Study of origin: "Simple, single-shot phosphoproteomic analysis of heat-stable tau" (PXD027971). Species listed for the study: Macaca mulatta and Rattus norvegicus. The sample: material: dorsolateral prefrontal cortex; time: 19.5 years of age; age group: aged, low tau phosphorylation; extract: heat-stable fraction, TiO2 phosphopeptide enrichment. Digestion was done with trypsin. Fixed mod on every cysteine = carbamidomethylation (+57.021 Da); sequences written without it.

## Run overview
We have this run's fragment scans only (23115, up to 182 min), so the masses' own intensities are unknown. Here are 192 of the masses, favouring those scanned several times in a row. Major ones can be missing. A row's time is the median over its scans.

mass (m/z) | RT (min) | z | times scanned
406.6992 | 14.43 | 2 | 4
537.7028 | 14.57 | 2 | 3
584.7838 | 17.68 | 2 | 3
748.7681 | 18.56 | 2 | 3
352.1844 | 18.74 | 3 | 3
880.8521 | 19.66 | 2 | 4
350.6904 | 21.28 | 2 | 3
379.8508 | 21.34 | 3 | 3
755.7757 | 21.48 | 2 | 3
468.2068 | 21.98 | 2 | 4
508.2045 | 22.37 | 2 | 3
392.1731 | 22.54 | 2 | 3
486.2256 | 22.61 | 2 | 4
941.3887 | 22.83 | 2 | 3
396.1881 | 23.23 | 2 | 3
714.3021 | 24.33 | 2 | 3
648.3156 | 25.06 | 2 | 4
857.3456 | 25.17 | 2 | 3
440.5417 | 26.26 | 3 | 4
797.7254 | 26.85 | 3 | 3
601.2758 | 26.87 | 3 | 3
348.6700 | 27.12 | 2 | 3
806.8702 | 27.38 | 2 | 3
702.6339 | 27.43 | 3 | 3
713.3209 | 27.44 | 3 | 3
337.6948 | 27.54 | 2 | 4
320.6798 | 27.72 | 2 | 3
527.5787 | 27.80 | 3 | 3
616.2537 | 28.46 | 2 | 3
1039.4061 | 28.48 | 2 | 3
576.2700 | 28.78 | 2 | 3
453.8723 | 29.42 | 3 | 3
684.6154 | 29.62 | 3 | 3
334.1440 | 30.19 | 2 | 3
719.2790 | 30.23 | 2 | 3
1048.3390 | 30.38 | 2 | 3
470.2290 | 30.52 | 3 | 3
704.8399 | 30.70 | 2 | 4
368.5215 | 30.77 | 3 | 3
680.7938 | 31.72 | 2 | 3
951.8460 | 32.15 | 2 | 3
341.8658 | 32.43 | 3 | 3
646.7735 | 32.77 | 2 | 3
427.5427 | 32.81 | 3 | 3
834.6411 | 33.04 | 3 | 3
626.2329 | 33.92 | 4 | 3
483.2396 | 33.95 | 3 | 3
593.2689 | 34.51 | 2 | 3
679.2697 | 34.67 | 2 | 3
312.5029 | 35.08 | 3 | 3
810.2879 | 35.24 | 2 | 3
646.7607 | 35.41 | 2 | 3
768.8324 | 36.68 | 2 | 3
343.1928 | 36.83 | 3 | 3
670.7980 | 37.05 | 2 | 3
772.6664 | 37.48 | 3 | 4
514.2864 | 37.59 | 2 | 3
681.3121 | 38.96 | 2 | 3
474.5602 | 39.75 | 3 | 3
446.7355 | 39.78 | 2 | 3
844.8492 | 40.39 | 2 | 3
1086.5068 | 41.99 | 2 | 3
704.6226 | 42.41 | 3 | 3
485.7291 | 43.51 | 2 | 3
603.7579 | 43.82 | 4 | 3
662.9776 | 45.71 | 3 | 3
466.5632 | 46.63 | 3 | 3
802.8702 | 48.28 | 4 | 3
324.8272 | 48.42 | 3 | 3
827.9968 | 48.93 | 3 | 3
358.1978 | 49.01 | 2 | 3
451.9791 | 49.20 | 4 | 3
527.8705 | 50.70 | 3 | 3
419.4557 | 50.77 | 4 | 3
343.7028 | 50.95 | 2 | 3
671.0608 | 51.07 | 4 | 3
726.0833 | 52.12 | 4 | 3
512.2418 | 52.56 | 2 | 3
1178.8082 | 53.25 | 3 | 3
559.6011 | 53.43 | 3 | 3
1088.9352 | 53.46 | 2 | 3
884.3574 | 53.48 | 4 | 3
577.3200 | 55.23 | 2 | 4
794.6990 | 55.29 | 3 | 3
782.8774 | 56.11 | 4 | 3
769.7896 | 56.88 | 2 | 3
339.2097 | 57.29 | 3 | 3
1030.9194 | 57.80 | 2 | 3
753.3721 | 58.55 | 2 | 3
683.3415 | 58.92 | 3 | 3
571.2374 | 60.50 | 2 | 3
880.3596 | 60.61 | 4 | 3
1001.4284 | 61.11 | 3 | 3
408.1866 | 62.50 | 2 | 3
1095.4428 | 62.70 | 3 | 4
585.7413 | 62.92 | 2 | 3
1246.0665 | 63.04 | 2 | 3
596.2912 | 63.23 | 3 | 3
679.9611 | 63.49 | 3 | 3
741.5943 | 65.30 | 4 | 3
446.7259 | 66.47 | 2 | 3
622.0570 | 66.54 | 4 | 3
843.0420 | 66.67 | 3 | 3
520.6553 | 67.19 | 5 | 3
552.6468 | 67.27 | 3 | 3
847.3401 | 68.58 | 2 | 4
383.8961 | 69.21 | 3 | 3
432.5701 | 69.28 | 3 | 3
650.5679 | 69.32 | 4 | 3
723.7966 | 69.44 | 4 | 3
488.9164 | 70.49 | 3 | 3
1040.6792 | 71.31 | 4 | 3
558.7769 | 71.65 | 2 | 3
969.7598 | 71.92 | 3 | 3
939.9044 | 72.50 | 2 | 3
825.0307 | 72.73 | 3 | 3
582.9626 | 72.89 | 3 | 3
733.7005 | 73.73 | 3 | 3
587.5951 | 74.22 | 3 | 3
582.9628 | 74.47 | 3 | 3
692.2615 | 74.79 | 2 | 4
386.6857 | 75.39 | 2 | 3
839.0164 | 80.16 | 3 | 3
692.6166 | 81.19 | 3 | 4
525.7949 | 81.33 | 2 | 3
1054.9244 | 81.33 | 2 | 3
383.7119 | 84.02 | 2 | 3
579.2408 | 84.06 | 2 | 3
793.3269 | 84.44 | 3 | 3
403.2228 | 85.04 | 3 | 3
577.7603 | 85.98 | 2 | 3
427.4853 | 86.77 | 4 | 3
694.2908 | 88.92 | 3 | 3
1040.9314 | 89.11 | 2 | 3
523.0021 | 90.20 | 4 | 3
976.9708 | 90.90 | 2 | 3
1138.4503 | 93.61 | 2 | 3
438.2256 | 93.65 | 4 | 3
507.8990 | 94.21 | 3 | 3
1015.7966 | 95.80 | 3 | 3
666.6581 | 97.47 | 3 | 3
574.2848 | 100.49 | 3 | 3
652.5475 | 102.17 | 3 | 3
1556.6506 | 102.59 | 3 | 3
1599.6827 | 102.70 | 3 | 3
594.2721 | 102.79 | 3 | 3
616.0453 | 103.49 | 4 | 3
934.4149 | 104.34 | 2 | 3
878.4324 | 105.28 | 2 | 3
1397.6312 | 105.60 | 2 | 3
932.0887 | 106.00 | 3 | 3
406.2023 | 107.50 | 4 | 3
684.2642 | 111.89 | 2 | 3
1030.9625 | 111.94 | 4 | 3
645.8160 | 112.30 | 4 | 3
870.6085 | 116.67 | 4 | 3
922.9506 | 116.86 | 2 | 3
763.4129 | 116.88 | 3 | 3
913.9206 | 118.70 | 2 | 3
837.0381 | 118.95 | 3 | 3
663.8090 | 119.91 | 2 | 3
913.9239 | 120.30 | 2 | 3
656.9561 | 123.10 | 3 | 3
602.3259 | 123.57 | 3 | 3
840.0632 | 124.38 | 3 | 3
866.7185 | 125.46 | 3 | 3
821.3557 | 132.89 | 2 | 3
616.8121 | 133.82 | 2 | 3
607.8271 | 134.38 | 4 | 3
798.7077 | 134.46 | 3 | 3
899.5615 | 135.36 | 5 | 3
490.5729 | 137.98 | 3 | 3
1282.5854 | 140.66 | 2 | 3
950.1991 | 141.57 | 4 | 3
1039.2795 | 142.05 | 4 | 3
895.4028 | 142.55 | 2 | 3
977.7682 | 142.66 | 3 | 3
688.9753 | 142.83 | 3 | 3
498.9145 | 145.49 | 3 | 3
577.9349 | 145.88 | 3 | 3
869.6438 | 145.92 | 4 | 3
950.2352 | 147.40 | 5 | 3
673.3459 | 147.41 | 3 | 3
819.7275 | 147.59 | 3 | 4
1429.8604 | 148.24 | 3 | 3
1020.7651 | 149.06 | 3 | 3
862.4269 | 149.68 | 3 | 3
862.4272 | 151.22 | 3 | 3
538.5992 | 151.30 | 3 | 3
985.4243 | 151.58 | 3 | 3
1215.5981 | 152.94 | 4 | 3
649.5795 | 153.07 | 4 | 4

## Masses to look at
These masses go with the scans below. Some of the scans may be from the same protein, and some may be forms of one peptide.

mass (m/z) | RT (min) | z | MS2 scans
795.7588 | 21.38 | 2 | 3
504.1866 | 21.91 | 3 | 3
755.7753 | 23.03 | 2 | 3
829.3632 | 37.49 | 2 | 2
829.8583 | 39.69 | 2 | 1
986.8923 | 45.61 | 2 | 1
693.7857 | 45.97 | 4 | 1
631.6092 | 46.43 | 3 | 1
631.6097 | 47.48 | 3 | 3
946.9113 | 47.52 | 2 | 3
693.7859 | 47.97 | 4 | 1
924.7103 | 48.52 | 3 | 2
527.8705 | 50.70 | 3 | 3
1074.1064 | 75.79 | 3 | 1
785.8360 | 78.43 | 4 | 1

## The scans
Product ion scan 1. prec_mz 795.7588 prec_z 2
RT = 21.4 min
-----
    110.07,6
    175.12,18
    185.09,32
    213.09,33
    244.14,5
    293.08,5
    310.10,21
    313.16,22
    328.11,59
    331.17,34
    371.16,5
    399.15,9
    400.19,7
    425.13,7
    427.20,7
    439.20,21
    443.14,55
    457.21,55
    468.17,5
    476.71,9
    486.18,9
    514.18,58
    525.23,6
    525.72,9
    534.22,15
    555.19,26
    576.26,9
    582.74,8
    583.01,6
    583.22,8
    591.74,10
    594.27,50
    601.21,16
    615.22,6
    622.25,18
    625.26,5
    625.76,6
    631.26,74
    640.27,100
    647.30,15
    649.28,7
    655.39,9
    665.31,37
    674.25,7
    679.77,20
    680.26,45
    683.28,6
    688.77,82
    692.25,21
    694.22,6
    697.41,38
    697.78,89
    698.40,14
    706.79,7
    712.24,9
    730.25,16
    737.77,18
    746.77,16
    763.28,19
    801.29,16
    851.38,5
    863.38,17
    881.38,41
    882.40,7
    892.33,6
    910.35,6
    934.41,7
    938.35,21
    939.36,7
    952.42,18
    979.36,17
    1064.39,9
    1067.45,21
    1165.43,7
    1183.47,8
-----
Peak annotations: 175.12 is y1, 213.09 is b2, 328.11 is b3, 443.14 is b4, 514.18 is b5, 601.21 is b6, 730.25 is b7, 801.29 is b8, 938.35 is b9, 244.14 is y2-98, 331.17 is y3-98, 555.19 is y5-98, 692.25 is y6-98, 763.28 is y7-98, 892.33 is y8-98, 979.36 is y9-98, 1165.43 is y11-98, 583.22 is y11-98^2, 310.10 is b3-18, 425.13 is b4-18, 712.24 is b7-18, 1064.39 is b11-98, 185.09 is a2, 486.18 is a5, 910.35 is a9, 746.77 is parent-98^2, 399.15 is int PDDA, 615.22 is int PDDASE, 110.07 is Imm-H
Interpretation: DPDDASEAHGS(+79.97)SS(+79.97)R, probability 0.75 / DPDDASEAHGS(+79.97)S(+79.97)SR, probability 0.20
Same sequence; the site is what is uncertain.
Source protein: Secretogranin-1 (CHGB, A0A5F8A667)

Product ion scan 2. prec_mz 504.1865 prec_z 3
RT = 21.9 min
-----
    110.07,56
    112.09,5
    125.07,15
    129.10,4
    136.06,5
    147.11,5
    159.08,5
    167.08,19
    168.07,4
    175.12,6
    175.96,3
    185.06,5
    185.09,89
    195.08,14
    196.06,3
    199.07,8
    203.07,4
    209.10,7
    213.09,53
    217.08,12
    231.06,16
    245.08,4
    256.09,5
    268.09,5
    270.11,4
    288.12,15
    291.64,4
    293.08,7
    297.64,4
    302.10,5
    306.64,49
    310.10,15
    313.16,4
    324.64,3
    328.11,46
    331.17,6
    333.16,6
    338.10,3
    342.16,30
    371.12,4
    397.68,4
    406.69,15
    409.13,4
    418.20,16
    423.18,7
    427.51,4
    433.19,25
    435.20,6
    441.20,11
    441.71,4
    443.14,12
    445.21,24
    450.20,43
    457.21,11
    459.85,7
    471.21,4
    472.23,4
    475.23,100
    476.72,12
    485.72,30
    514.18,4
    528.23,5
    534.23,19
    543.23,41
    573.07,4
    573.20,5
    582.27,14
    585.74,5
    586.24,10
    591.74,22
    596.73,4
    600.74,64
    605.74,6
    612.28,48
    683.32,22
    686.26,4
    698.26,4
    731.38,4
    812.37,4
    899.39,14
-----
Peak annotations: 175.12 is y1, 573.20 is y5, 698.26 is y13^2, 213.09 is b2, 328.11 is b3, 443.14 is b4, 514.18 is b5, 331.17 is y3-98, 418.20 is y4-98, 475.23 is y5-98, 612.28 is y6-98, 306.64 is y6-98^2, 683.32 is y7-98, 342.16 is y7-98^2, 406.69 is y8-98^2, 899.39 is y9-98, 450.20 is y9-98^2, 485.72 is y10-98^2, 543.23 is y11-98^2, 600.74 is y12-98^2, 195.08 is b2-18, 310.10 is b3-18, 185.09 is a2, 159.08 is int AS, 199.07 is int SE-18, 203.07 is int DD-28, 209.10 is int AH, 217.08 is int SE, 231.06 is int DD, 270.11 is int ASE-18, 288.12 is int ASE, 302.10 is int DDA, 110.07 is Imm-H, 112.09 is Imm-R-17
Interpretation: DPDDASEAHGSSS(+79.97)R, probability 0.65 / DPDDASEAHGSS(+79.97)SR, probability 0.25 / DPDDASEAHGS(+79.97)SSR, probability 0.10
Same sequence; the site is what is uncertain.
Source protein: Secretogranin-1 (CHGB, A0A5F8A667)

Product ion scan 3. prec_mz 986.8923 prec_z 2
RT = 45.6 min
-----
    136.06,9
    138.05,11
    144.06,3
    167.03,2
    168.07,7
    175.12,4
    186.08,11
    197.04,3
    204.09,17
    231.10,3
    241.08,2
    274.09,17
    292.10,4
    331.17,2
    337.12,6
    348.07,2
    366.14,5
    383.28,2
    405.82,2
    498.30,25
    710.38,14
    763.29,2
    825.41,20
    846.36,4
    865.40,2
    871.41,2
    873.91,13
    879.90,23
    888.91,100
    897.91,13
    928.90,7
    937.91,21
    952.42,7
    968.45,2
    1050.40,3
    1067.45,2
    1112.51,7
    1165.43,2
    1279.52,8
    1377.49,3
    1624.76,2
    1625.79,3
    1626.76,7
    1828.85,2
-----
Peak annotations: 175.12 is y1, 383.28 is b3, 498.30 is b4, 710.38 is b6, 825.41 is b7, 1112.51 is b10, 331.17 is y3-98, 763.29 is y7-98, 1050.40 is y10-98, 1165.43 is y11-98, 1377.49 is y13-98, 937.91 is parent-98^2
Interpretation: LLRDPDDASEAHGS(+79.97)S(+79.97)SR, probability 0.50 / LLRDPDDASEAHGS(+79.97)SS(+79.97)R, probability 0.35 / anything else, probability 0.15
Same sequence; the site is what is uncertain.
Source protein: Secretogranin-1 (CHGB, A0A5F8A667)

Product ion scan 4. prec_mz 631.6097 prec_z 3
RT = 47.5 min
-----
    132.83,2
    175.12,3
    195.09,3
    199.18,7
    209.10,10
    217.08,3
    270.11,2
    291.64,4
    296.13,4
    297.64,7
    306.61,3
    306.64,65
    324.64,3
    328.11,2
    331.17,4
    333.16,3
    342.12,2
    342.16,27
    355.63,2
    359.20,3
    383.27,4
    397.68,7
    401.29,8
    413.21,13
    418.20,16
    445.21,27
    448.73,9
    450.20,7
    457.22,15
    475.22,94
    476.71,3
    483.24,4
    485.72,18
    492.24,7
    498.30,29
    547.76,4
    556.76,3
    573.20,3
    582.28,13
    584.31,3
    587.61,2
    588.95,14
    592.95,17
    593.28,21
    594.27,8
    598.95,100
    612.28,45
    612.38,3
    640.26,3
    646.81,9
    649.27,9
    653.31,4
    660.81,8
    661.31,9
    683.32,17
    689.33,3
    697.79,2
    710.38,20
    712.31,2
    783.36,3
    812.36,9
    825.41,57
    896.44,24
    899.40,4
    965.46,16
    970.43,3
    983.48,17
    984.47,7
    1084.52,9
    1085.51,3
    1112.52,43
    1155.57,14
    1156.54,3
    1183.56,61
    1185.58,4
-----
Peak annotations: 175.12 is y1, 573.20 is y5, 355.63 is y6^2, 383.27 is b3, 498.30 is b4, 710.38 is b6, 825.41 is b7, 413.21 is b7^2, 896.44 is b8, 448.73 is b8^2, 983.48 is b9, 492.24 is b9^2, 1112.52 is b10, 556.76 is b10^2, 1183.56 is b11, 660.81 is b12^2, 689.33 is b13^2, 331.17 is y3-98, 418.20 is y4-98, 475.22 is y5-98, 612.28 is y6-98, 306.64 is y6-98^2, 683.32 is y7-98, 342.16 is y7-98^2, 812.36 is y8-98, 899.40 is y9-98, 450.20 is y9-98^2, 970.43 is y10-98, 485.72 is y10-98^2, 649.27 is y13-98^2, 965.46 is b9-18, 483.24 is b9-18^2, 547.76 is b10-18^2, 199.18 is a2, 1084.52 is a10, 598.95 is parent-98^3, 195.09 is int HG, 209.10 is int AH, 217.08 is int SE, 328.11 is int DPD, 661.31 is b12^2 iso1
Interpretation: LLRDPDDASEAHGSSS(+79.97)R, probability 0.55 / LLRDPDDASEAHGSS(+79.97)SR, probability 0.35 / LLRDPDDASEAHGS(+79.97)SSR, probability 0.05
Same sequence; the site is what is uncertain.
Source protein: Secretogranin-1 (CHGB, A0A5F8A667)

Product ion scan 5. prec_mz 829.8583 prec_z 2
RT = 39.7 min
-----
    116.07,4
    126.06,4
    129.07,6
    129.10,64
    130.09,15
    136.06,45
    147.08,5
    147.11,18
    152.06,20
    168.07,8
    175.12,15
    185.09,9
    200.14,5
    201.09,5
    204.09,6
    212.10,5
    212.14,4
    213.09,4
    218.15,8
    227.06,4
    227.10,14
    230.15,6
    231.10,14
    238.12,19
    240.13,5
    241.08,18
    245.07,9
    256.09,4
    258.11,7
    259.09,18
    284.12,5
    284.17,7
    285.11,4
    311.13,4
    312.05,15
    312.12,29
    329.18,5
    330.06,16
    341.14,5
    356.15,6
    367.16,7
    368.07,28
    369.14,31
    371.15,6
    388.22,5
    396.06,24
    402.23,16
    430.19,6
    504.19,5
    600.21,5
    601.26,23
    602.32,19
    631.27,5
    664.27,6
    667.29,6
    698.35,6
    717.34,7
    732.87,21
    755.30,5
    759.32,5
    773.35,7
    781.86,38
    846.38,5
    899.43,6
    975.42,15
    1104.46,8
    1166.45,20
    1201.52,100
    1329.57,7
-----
Peak annotations: 147.11 is y1, 402.23 is y4, 602.32 is y6, 717.34 is y7, 846.38 is y8, 975.42 is y9, 1104.46 is y10, 1201.52 is y11, 601.26 is y11^2, 1329.57 is y13, 259.09 is b2, 129.10 is y1-18, 130.09 is y1-17, 230.15 is y2-18, 241.08 is b2-18, 312.12 is b3-18, 369.14 is b4-18, 231.10 is a2, 258.11 is int EAG, 284.12 is int Q(+0.98)GP, 356.15 is int PEE, 600.21 is int PEEED
Interpretation: EEAGAPEEEDAQ(+0.98)GPTK, probability 0.98
Source protein: Secretogranin-1 (CHGB, A0A5F8A667)

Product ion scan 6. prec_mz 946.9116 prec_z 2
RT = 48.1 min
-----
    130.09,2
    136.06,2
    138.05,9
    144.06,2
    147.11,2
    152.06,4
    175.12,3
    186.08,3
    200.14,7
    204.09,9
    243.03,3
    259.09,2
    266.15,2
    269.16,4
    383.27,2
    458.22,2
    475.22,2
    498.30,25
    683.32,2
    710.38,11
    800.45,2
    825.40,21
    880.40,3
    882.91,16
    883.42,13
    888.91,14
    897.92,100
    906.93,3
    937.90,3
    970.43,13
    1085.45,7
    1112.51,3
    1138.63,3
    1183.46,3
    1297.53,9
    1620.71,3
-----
Peak annotations: 175.12 is y1, 383.27 is b3, 498.30 is b4, 710.38 is b6, 825.40 is b7, 1112.51 is b10, 475.22 is y5-98, 683.32 is y7-98, 970.43 is y10-98, 1085.45 is y11-98, 1297.53 is y13-98, 1620.71 is b16-98, 897.92 is parent-98^2, 937.90 is parent-18^2
Interpretation: LLRDPDDASEAHGS(+79.97)SSR, probability 0.35 / LLRDPDDASEAHGSSS(+79.97)R, probability 0.30 / LLRDPDDASEAHGSS(+79.97)SR, probability 0.25
Same sequence; the site is what is uncertain.
Source protein: Secretogranin-1 (CHGB, A0A5F8A667)

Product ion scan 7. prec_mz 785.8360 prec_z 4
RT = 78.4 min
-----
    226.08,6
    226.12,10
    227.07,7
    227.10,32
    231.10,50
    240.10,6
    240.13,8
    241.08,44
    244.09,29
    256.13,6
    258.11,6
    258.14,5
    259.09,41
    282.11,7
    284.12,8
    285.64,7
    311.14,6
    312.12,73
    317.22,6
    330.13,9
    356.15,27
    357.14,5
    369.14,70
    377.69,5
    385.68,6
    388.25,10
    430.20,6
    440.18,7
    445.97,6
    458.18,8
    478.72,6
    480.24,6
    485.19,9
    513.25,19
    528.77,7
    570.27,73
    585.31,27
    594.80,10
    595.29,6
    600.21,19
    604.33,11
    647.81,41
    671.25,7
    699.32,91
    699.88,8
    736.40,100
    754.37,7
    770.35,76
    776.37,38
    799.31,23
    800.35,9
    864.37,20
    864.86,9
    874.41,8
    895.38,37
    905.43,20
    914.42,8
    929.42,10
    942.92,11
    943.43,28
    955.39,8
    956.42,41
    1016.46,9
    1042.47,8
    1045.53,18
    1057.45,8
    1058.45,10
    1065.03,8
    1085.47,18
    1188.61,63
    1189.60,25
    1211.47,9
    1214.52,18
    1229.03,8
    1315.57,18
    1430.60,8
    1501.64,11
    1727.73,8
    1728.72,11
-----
Peak annotations: 513.25 is y5, 570.27 is y6, 285.64 is y6^2, 699.32 is y7, 770.35 is y8, 385.68 is y8^2, 956.42 is y9, 478.72 is y9^2, 1085.47 is y10, 1214.52 is y11, 1315.57 is y12, 1430.60 is y13, 1501.64 is y14, 914.42 is y17^2, 942.92 is y18^2, 1042.47 is y20^2, 1229.03 is y23^2, 259.09 is b2, 330.13 is b3, 458.18 is b5, 241.08 is b2-18, 312.12 is b3-18, 369.14 is b4-18, 440.18 is b5-18, 955.39 is b19-17^2, 231.10 is a2, 226.08 is int EGG-18, 226.12 is int GAP, 227.10 is int PE, 240.10 is int EAG-18, 244.09 is int EGG, 256.13 is int GPT, 258.11 is int EAG, 356.15 is int PEE, 485.19 is int PEEE, 600.21 is int PEEED, 671.25 is int PEEEDA
Interpretation: EEAGAPEEEDAQGPTKADTEEWAEGGGHSR, probability 0.99
Source protein: Secretogranin-1 (CHGB, A0A5F8A667)

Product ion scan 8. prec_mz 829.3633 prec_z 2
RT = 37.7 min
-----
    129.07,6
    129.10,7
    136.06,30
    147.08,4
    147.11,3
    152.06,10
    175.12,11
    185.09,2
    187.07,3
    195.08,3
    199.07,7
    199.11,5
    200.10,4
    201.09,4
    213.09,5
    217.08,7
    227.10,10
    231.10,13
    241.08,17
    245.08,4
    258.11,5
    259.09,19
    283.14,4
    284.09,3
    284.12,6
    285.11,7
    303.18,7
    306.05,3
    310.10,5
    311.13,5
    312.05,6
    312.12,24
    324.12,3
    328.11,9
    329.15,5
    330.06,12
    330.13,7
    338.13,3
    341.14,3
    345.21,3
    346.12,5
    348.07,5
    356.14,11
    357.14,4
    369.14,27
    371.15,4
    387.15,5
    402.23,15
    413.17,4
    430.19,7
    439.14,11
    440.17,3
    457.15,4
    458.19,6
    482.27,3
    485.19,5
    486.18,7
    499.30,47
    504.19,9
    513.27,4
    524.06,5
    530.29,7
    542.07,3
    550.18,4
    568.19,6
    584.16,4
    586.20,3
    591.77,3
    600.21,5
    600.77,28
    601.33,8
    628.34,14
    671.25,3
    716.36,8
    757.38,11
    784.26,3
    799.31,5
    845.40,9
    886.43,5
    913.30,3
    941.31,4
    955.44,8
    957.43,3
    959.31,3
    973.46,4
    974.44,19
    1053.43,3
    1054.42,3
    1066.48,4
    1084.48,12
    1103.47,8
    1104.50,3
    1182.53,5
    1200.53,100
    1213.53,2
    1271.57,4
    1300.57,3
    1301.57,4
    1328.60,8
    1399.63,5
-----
Relative to scan 5, the neutral mass is about 0.99 Da lighter. Recurring here: scan 5's b2, y1 and y4. Shifted by that mass: scan 5's y6 to 601.33, y7 to 716.36, y8 to 845.40, y9 to 974.44, y10 to 1103.47.
Peak annotations: 147.11 is y1, 345.21 is y3, 402.23 is y4, 530.29 is y5, 601.33 is y6, 716.36 is y7, 845.40 is y8, 974.44 is y9, 1103.47 is y10, 1200.53 is y11, 600.77 is y11^2, 1271.57 is y12, 1328.60 is y13, 1399.63 is y14, 259.09 is b2, 330.13 is b3, 387.15 is b4, 458.19 is b5, 129.10 is y1-18, 513.27 is y5-17, 1182.53 is y11-18, 591.77 is y11-18^2, 241.08 is b2-18, 312.12 is b3-18, 369.14 is b4-18, 440.17 is b5-18, 231.10 is a2, 430.19 is a5, 129.07 is int AG, 187.07 is int DA, 199.11 is int PT, 200.10 is int AQ, 201.09 is int EA, 217.08 is int ED-28, 227.10 is int PE, 245.08 is int ED, 258.11 is int EAG, 283.14 is int QGP, 329.15 is int EAGA, 338.13 is int PEE-18, 356.14 is int PEE, 485.19 is int PEEE, 600.21 is int PEEED, 671.25 is int PEEEDA
Interpretation: EEAGAPEEEDAQGPTK, probability 0.99
Source protein: Secretogranin-1 (CHGB, A0A5F8A667)

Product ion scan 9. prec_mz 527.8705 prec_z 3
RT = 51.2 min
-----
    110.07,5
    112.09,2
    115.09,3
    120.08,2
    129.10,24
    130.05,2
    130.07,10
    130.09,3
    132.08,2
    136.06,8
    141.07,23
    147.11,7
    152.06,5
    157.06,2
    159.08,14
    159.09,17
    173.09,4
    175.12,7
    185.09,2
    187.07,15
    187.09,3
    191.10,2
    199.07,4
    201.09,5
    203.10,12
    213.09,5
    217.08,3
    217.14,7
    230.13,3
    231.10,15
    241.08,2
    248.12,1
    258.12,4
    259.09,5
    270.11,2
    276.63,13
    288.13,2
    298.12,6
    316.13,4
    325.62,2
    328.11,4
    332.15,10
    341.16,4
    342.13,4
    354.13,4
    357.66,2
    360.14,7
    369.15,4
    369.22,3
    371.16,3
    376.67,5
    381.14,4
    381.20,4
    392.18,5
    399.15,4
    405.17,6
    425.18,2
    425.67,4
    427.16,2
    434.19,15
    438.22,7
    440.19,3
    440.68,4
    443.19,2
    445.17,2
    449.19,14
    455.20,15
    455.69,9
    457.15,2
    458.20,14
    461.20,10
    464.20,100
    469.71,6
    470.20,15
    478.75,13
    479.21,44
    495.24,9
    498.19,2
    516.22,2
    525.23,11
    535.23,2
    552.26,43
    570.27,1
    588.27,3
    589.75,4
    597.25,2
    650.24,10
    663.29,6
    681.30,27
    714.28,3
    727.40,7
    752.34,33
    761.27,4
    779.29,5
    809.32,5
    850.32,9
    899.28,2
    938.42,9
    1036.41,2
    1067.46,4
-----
Peak annotations: 175.12 is y1, 650.24 is y6, 325.62 is y6^2, 779.29 is y7, 850.32 is y8, 425.67 is y8^2, 1036.41 is y9, 187.07 is b2, 381.20 is y3-98, 191.10 is y3-98^2, 438.22 is y4-98, 495.24 is y5-98, 248.12 is y5-98^2, 552.26 is y6-98, 276.63 is y6-98^2, 681.30 is y7-98, 761.27 is y7-18, 341.16 is y7-98^2, 381.14 is y7-18^2, 752.34 is y8-98, 376.67 is y8-98^2, 938.42 is y9-98, 469.71 is y9-98^2, 1067.46 is y10-98, 270.11 is b3-18, 399.15 is b4-18, 714.28 is b6-18, 159.08 is a2, 342.13 is int TEE-18, 360.14 is int TEE, 445.17 is int EEW, 110.07 is Imm-H, 112.09 is Imm-R-17, 159.09 is Imm-W
Interpretation: ADTEEWAEGGGHS(+79.97)R, probability 0.99
Source protein: Secretogranin-1 (CHGB, A0A5F8A667)

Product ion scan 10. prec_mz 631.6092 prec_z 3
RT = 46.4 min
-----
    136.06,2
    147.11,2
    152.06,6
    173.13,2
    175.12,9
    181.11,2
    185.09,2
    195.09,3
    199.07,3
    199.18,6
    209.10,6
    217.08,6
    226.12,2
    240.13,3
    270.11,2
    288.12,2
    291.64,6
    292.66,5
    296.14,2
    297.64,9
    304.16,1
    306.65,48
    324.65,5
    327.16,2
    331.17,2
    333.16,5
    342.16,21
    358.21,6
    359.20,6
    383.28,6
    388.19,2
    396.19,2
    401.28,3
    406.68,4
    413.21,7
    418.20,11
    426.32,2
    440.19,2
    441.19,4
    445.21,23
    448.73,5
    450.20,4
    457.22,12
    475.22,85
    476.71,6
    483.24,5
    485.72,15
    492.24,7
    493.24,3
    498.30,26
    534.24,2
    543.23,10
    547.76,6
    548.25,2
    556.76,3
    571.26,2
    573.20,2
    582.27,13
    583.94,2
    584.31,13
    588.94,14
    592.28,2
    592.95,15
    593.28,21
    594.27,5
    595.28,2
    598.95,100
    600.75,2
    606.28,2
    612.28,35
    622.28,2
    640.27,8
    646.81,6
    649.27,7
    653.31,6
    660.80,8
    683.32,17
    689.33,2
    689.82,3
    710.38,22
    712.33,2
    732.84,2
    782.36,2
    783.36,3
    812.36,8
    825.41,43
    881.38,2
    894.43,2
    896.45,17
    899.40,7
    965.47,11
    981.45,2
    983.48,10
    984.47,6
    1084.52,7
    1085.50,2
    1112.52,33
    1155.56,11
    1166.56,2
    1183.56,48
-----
Peak annotations: 175.12 is y1, 573.20 is y5, 383.28 is b3, 498.30 is b4, 710.38 is b6, 825.41 is b7, 413.21 is b7^2, 896.45 is b8, 448.73 is b8^2, 983.48 is b9, 492.24 is b9^2, 1112.52 is b10, 556.76 is b10^2, 1183.56 is b11, 592.28 is b11^2, 660.80 is b12^2, 689.33 is b13^2, 732.84 is b14^2, 331.17 is y3-98, 418.20 is y4-98, 475.22 is y5-98, 612.28 is y6-98, 306.65 is y6-98^2, 683.32 is y7-98, 342.16 is y7-98^2, 812.36 is y8-98, 406.68 is y8-98^2, 899.40 is y9-98, 450.20 is y9-98^2, 485.72 is y10-98^2, 543.23 is y11-98^2, 649.27 is y13-98^2, 965.47 is b9-18, 483.24 is b9-18^2, 547.76 is b10-18^2, 548.25 is b10-17^2, 199.18 is a2, 1084.52 is a10, 1155.56 is a11, 598.95 is parent-98^3, 181.11 is int AH-28, 195.09 is int HG, 199.07 is int SE-18, 209.10 is int AH, 217.08 is int SE, 270.11 is int ASE-18, 288.12 is int ASE
Interpretation: LLRDPDDASEAHGSSS(+79.97)R, probability 0.50 / LLRDPDDASEAHGSS(+79.97)SR, probability 0.40 / LLRDPDDASEAHGS(+79.97)SSR, probability 0.10
Same sequence; the site is what is uncertain.
Source protein: Secretogranin-1 (CHGB, A0A5F8A667)

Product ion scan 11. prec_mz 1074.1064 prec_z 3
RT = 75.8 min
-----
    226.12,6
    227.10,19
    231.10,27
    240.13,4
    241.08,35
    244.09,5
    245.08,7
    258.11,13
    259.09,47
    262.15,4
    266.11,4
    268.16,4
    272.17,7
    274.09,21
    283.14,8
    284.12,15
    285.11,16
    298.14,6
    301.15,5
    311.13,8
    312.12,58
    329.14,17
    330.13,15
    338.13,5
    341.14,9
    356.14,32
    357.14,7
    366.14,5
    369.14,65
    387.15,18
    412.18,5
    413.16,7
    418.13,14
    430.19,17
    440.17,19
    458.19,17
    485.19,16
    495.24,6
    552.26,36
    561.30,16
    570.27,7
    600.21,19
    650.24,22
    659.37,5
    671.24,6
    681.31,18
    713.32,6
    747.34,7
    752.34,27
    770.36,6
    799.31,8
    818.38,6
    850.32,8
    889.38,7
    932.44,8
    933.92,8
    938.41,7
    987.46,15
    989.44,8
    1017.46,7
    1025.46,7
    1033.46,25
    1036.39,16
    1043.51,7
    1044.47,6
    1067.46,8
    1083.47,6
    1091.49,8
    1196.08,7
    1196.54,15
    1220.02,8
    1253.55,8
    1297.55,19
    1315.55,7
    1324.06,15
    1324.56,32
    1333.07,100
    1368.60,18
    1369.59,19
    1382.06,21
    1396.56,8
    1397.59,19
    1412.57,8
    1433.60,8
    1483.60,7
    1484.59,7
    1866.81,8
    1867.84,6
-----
Compared with scan 7, this peptide measures about 79.98 Da heavier. Recurring here: scan 7's b2, b3 and b5. Moved by the same mass: that scan's y8 to 850.32, y9 to 1036.39.
Peak annotations: 650.24 is y6, 850.32 is y8, 1036.39 is y9, 1382.06 is y25^2, 259.09 is b2, 330.13 is b3, 387.15 is b4, 458.19 is b5, 495.24 is y5-98, 552.26 is y6-98, 681.31 is y7-98, 752.34 is y8-98, 938.41 is y9-98, 1067.46 is y10-98, 1297.55 is y12-98, 1412.57 is y13-98, 933.92 is y18-98^2, 1033.46 is y20-98^2, 1220.02 is y23-98^2, 1333.07 is y25-98^2, 1368.60 is y26-98^2, 241.08 is b2-18, 312.12 is b3-18, 369.14 is b4-18, 440.17 is b5-18, 231.10 is a2, 430.19 is a5, 226.12 is int GAP, 227.10 is int PE, 244.09 is int EGG, 245.08 is int ED, 258.11 is int EAG, 283.14 is int QGP, 298.14 is int APE, 329.14 is int EAGA, 338.13 is int PEE-18, 356.14 is int PEE, 485.19 is int PEEE, 600.21 is int PEEED
Interpretation: EEAGAPEEEDAQGPTKADTEEWAEGGGHS(+79.97)R, probability 0.99
Source protein: Secretogranin-1 (CHGB, A0A5F8A667)

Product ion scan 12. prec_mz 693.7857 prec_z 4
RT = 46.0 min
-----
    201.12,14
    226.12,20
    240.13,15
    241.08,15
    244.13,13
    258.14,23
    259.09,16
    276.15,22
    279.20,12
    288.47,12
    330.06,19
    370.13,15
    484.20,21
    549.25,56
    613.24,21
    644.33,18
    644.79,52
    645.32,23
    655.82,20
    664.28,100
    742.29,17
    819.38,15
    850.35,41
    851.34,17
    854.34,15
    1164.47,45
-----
Peak annotations: 276.15 is y2, 549.25 is y5, 664.28 is y6, 850.35 is y8, 1164.47 is y11, 258.14 is y2-18, 484.20 is b4-18, 613.24 is b5-18, 742.29 is b6-18, 241.08 is int EE-18, 244.13 is int DK, 259.09 is int EE
Interpretation: EDKEEEEGENYQKGEQGEDGSEEK, probability 0.60 / anything else, probability 0.40
Source protein: Secretogranin-1 (CHGB, A0A5F8A667), if the peptide is right

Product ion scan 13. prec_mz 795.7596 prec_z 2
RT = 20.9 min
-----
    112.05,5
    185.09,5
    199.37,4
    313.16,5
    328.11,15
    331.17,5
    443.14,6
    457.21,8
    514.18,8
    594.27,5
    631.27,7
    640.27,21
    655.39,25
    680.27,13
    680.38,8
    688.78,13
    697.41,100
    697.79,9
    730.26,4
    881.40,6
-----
Peak annotations: 328.11 is b3, 443.14 is b4, 514.18 is b5, 730.26 is b7, 331.17 is y3-98, 185.09 is a2
Interpretation: DPDDASEAHGS(+79.97)S(+79.97)SR, probability 0.20 / DPDDASEAHGS(+79.97)SS(+79.97)R, probability 0.15 / DPDDAS(+79.97)EAHGSS(+79.97)SR, probability 0.15 / DPDDAS(+79.97)EAHGSSS(+79.97)R, probability 0.15 / anything else, probability 0.35
Same sequence; the site is what is uncertain.
Source protein: Secretogranin-1 (CHGB, A0A5F8A667), if the peptide is right

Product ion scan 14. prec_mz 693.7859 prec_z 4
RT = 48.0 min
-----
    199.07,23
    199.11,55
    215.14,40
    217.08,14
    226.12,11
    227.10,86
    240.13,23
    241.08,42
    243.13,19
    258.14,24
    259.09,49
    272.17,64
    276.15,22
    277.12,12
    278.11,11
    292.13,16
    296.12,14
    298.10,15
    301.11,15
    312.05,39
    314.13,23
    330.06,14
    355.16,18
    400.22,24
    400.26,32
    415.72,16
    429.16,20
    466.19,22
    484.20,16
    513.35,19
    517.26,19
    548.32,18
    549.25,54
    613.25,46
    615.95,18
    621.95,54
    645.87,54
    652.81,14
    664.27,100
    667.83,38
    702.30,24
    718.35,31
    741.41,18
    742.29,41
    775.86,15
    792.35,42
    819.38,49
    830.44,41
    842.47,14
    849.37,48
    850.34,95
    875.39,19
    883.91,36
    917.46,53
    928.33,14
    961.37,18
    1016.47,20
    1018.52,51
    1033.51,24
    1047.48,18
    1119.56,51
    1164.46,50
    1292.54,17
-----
Peak annotations: 276.15 is y2, 549.25 is y5, 664.27 is y6, 850.34 is y8, 1164.46 is y11, 1292.54 is y12, 792.35 is y14^2, 849.37 is y15^2, 258.14 is y2-18, 961.37 is y9-17, 702.30 is y13-17^2, 355.16 is b3-18, 484.20 is b4-18, 613.25 is b5-18, 742.29 is b6-18, 217.08 is a2, 301.11 is int GEN
Interpretation: EDKEEEEGENYQKGEQGEDGSEEK, probability 0.90
Source protein: Secretogranin-1 (CHGB, A0A5F8A667)
Probable second peptide in the scan: ESPESDTGSATTSSDDIKPR (3+, m/z 693.98): 272.17 is y2, 314.13 is b3, 400.26 is y3, 513.35 is y4, 830.44 is y7, 917.46 is y8, 1018.52 is y9, 1119.56 is y10

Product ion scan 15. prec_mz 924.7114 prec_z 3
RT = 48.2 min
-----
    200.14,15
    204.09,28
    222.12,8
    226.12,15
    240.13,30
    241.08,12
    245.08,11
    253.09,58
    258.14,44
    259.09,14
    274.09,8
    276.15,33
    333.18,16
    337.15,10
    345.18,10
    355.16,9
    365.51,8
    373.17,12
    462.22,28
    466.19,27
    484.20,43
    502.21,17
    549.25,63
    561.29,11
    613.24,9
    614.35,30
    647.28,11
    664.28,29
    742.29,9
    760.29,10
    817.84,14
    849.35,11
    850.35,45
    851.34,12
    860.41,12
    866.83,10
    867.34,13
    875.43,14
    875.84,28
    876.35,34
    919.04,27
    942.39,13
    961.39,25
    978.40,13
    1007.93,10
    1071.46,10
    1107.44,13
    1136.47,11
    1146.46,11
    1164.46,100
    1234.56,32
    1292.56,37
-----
The same neutral mass as scan 14, at another charge and at about the same time. Recurring here: scan 14's y2, y5, y6, y8, y11 and y12.
Peak annotations: 276.15 is y2, 549.25 is y5, 664.28 is y6, 850.35 is y8, 978.40 is y9, 1107.44 is y10, 1164.46 is y11, 1292.56 is y12, 942.39 is y17^2, 245.08 is b2, 373.17 is b3, 502.21 is b4, 760.29 is b6, 258.14 is y2-18, 961.39 is y9-17, 1146.46 is y11-18, 355.16 is b3-18, 484.20 is b4-18, 613.24 is b5-18, 742.29 is b6-18, 345.18 is a3, 919.04 is parent-17^3, 241.08 is int EE-18, 259.09 is int EE
Interpretation: EDKEEEEGENYQKGEQGEDGSEEK, probability 0.99
Source protein: Secretogranin-1 (CHGB, A0A5F8A667)

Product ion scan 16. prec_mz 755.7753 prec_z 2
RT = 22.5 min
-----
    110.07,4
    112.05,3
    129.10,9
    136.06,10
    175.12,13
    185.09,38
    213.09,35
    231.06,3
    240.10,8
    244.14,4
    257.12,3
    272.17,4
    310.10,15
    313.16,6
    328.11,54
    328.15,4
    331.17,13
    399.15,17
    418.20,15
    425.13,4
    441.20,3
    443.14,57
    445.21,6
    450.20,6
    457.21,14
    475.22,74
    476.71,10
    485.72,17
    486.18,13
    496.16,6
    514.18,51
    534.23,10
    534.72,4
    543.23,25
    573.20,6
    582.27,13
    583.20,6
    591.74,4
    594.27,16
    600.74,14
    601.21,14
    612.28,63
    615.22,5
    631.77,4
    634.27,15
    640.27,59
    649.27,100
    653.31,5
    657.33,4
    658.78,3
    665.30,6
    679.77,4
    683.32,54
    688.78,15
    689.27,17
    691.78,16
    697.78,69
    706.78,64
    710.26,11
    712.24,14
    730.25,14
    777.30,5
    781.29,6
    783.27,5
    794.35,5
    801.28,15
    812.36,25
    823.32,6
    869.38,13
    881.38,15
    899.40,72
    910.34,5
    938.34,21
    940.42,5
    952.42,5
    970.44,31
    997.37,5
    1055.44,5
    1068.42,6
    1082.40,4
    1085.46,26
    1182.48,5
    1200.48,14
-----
Peak annotations: 175.12 is y1, 573.20 is y5, 710.26 is y6, 781.29 is y7, 910.34 is y8, 997.37 is y9, 1068.42 is y10, 213.09 is b2, 328.11 is b3, 443.14 is b4, 514.18 is b5, 601.21 is b6, 730.25 is b7, 801.28 is b8, 938.34 is b9, 1082.40 is b11, 244.14 is y2-98, 331.17 is y3-98, 418.20 is y4-98, 475.22 is y5-98, 612.28 is y6-98, 683.32 is y7-98, 812.36 is y8-98, 899.40 is y9-98, 450.20 is y9-98^2, 970.44 is y10-98, 485.72 is y10-98^2, 1085.46 is y11-98, 543.23 is y11-98^2, 1200.48 is y12-98, 600.74 is y12-98^2, 649.27 is y13-98^2, 310.10 is b3-18, 425.13 is b4-18, 496.16 is b5-18, 583.20 is b6-18, 712.24 is b7-18, 783.27 is b8-18, 185.09 is a2, 486.18 is a5, 706.78 is parent-98^2, 231.06 is int DD, 399.15 is int PDDA, 615.22 is int PDDASE, 110.07 is Imm-H
Interpretation: DPDDASEAHGSSS(+79.97)R, probability 0.85 / DPDDASEAHGSS(+79.97)SR, probability 0.15
Same sequence; the site is what is uncertain.
Source protein: Secretogranin-1 (CHGB, A0A5F8A667)

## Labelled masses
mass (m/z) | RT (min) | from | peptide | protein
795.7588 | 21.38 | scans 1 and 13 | DPDDASEAHGS(+79.97)SS(+79.97)R (site uncertain) | CHGB
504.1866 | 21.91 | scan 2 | DPDDASEAHGSSS(+79.97)R (site uncertain) | CHGB
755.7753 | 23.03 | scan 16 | DPDDASEAHGSSS(+79.97)R (site uncertain) | CHGB
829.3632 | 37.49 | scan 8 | EEAGAPEEEDAQGPTK | CHGB
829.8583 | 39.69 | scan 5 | EEAGAPEEEDAQ(+0.98)GPTK | CHGB
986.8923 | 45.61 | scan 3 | LLRDPDDASEAHGS(+79.97)S(+79.97)SR (site uncertain) | CHGB
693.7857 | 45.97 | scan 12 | EDKEEEEGENYQKGEQGEDGSEEK (uncertain) | CHGB, if the peptide is right
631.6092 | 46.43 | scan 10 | LLRDPDDASEAHGSSS(+79.97)R (site uncertain) | CHGB
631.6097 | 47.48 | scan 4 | LLRDPDDASEAHGSSS(+79.97)R (site uncertain) | CHGB
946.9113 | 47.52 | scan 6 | LLRDPDDASEAHGS(+79.97)SSR (site uncertain) | CHGB
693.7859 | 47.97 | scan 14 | EDKEEEEGENYQKGEQGEDGSEEK | CHGB
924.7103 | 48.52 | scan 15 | EDKEEEEGENYQKGEQGEDGSEEK | CHGB
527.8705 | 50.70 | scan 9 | ADTEEWAEGGGHS(+79.97)R | CHGB
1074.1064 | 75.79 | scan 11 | EEAGAPEEEDAQGPTKADTEEWAEGGGHS(+79.97)R | CHGB
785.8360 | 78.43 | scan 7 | EEAGAPEEEDAQGPTKADTEEWAEGGGHSR | CHGB

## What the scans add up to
- Scans 1, 2, 3, 4, 5, 6, 7, 8, 9, 10, 11, 14, 15 and 16: 6 peptides of Secretogranin-1 (CHGB, A0A5F8A667). These scans cover residues 138-184 and 216-239 of its 730 residues. Scans 12 and 13 may belong here too.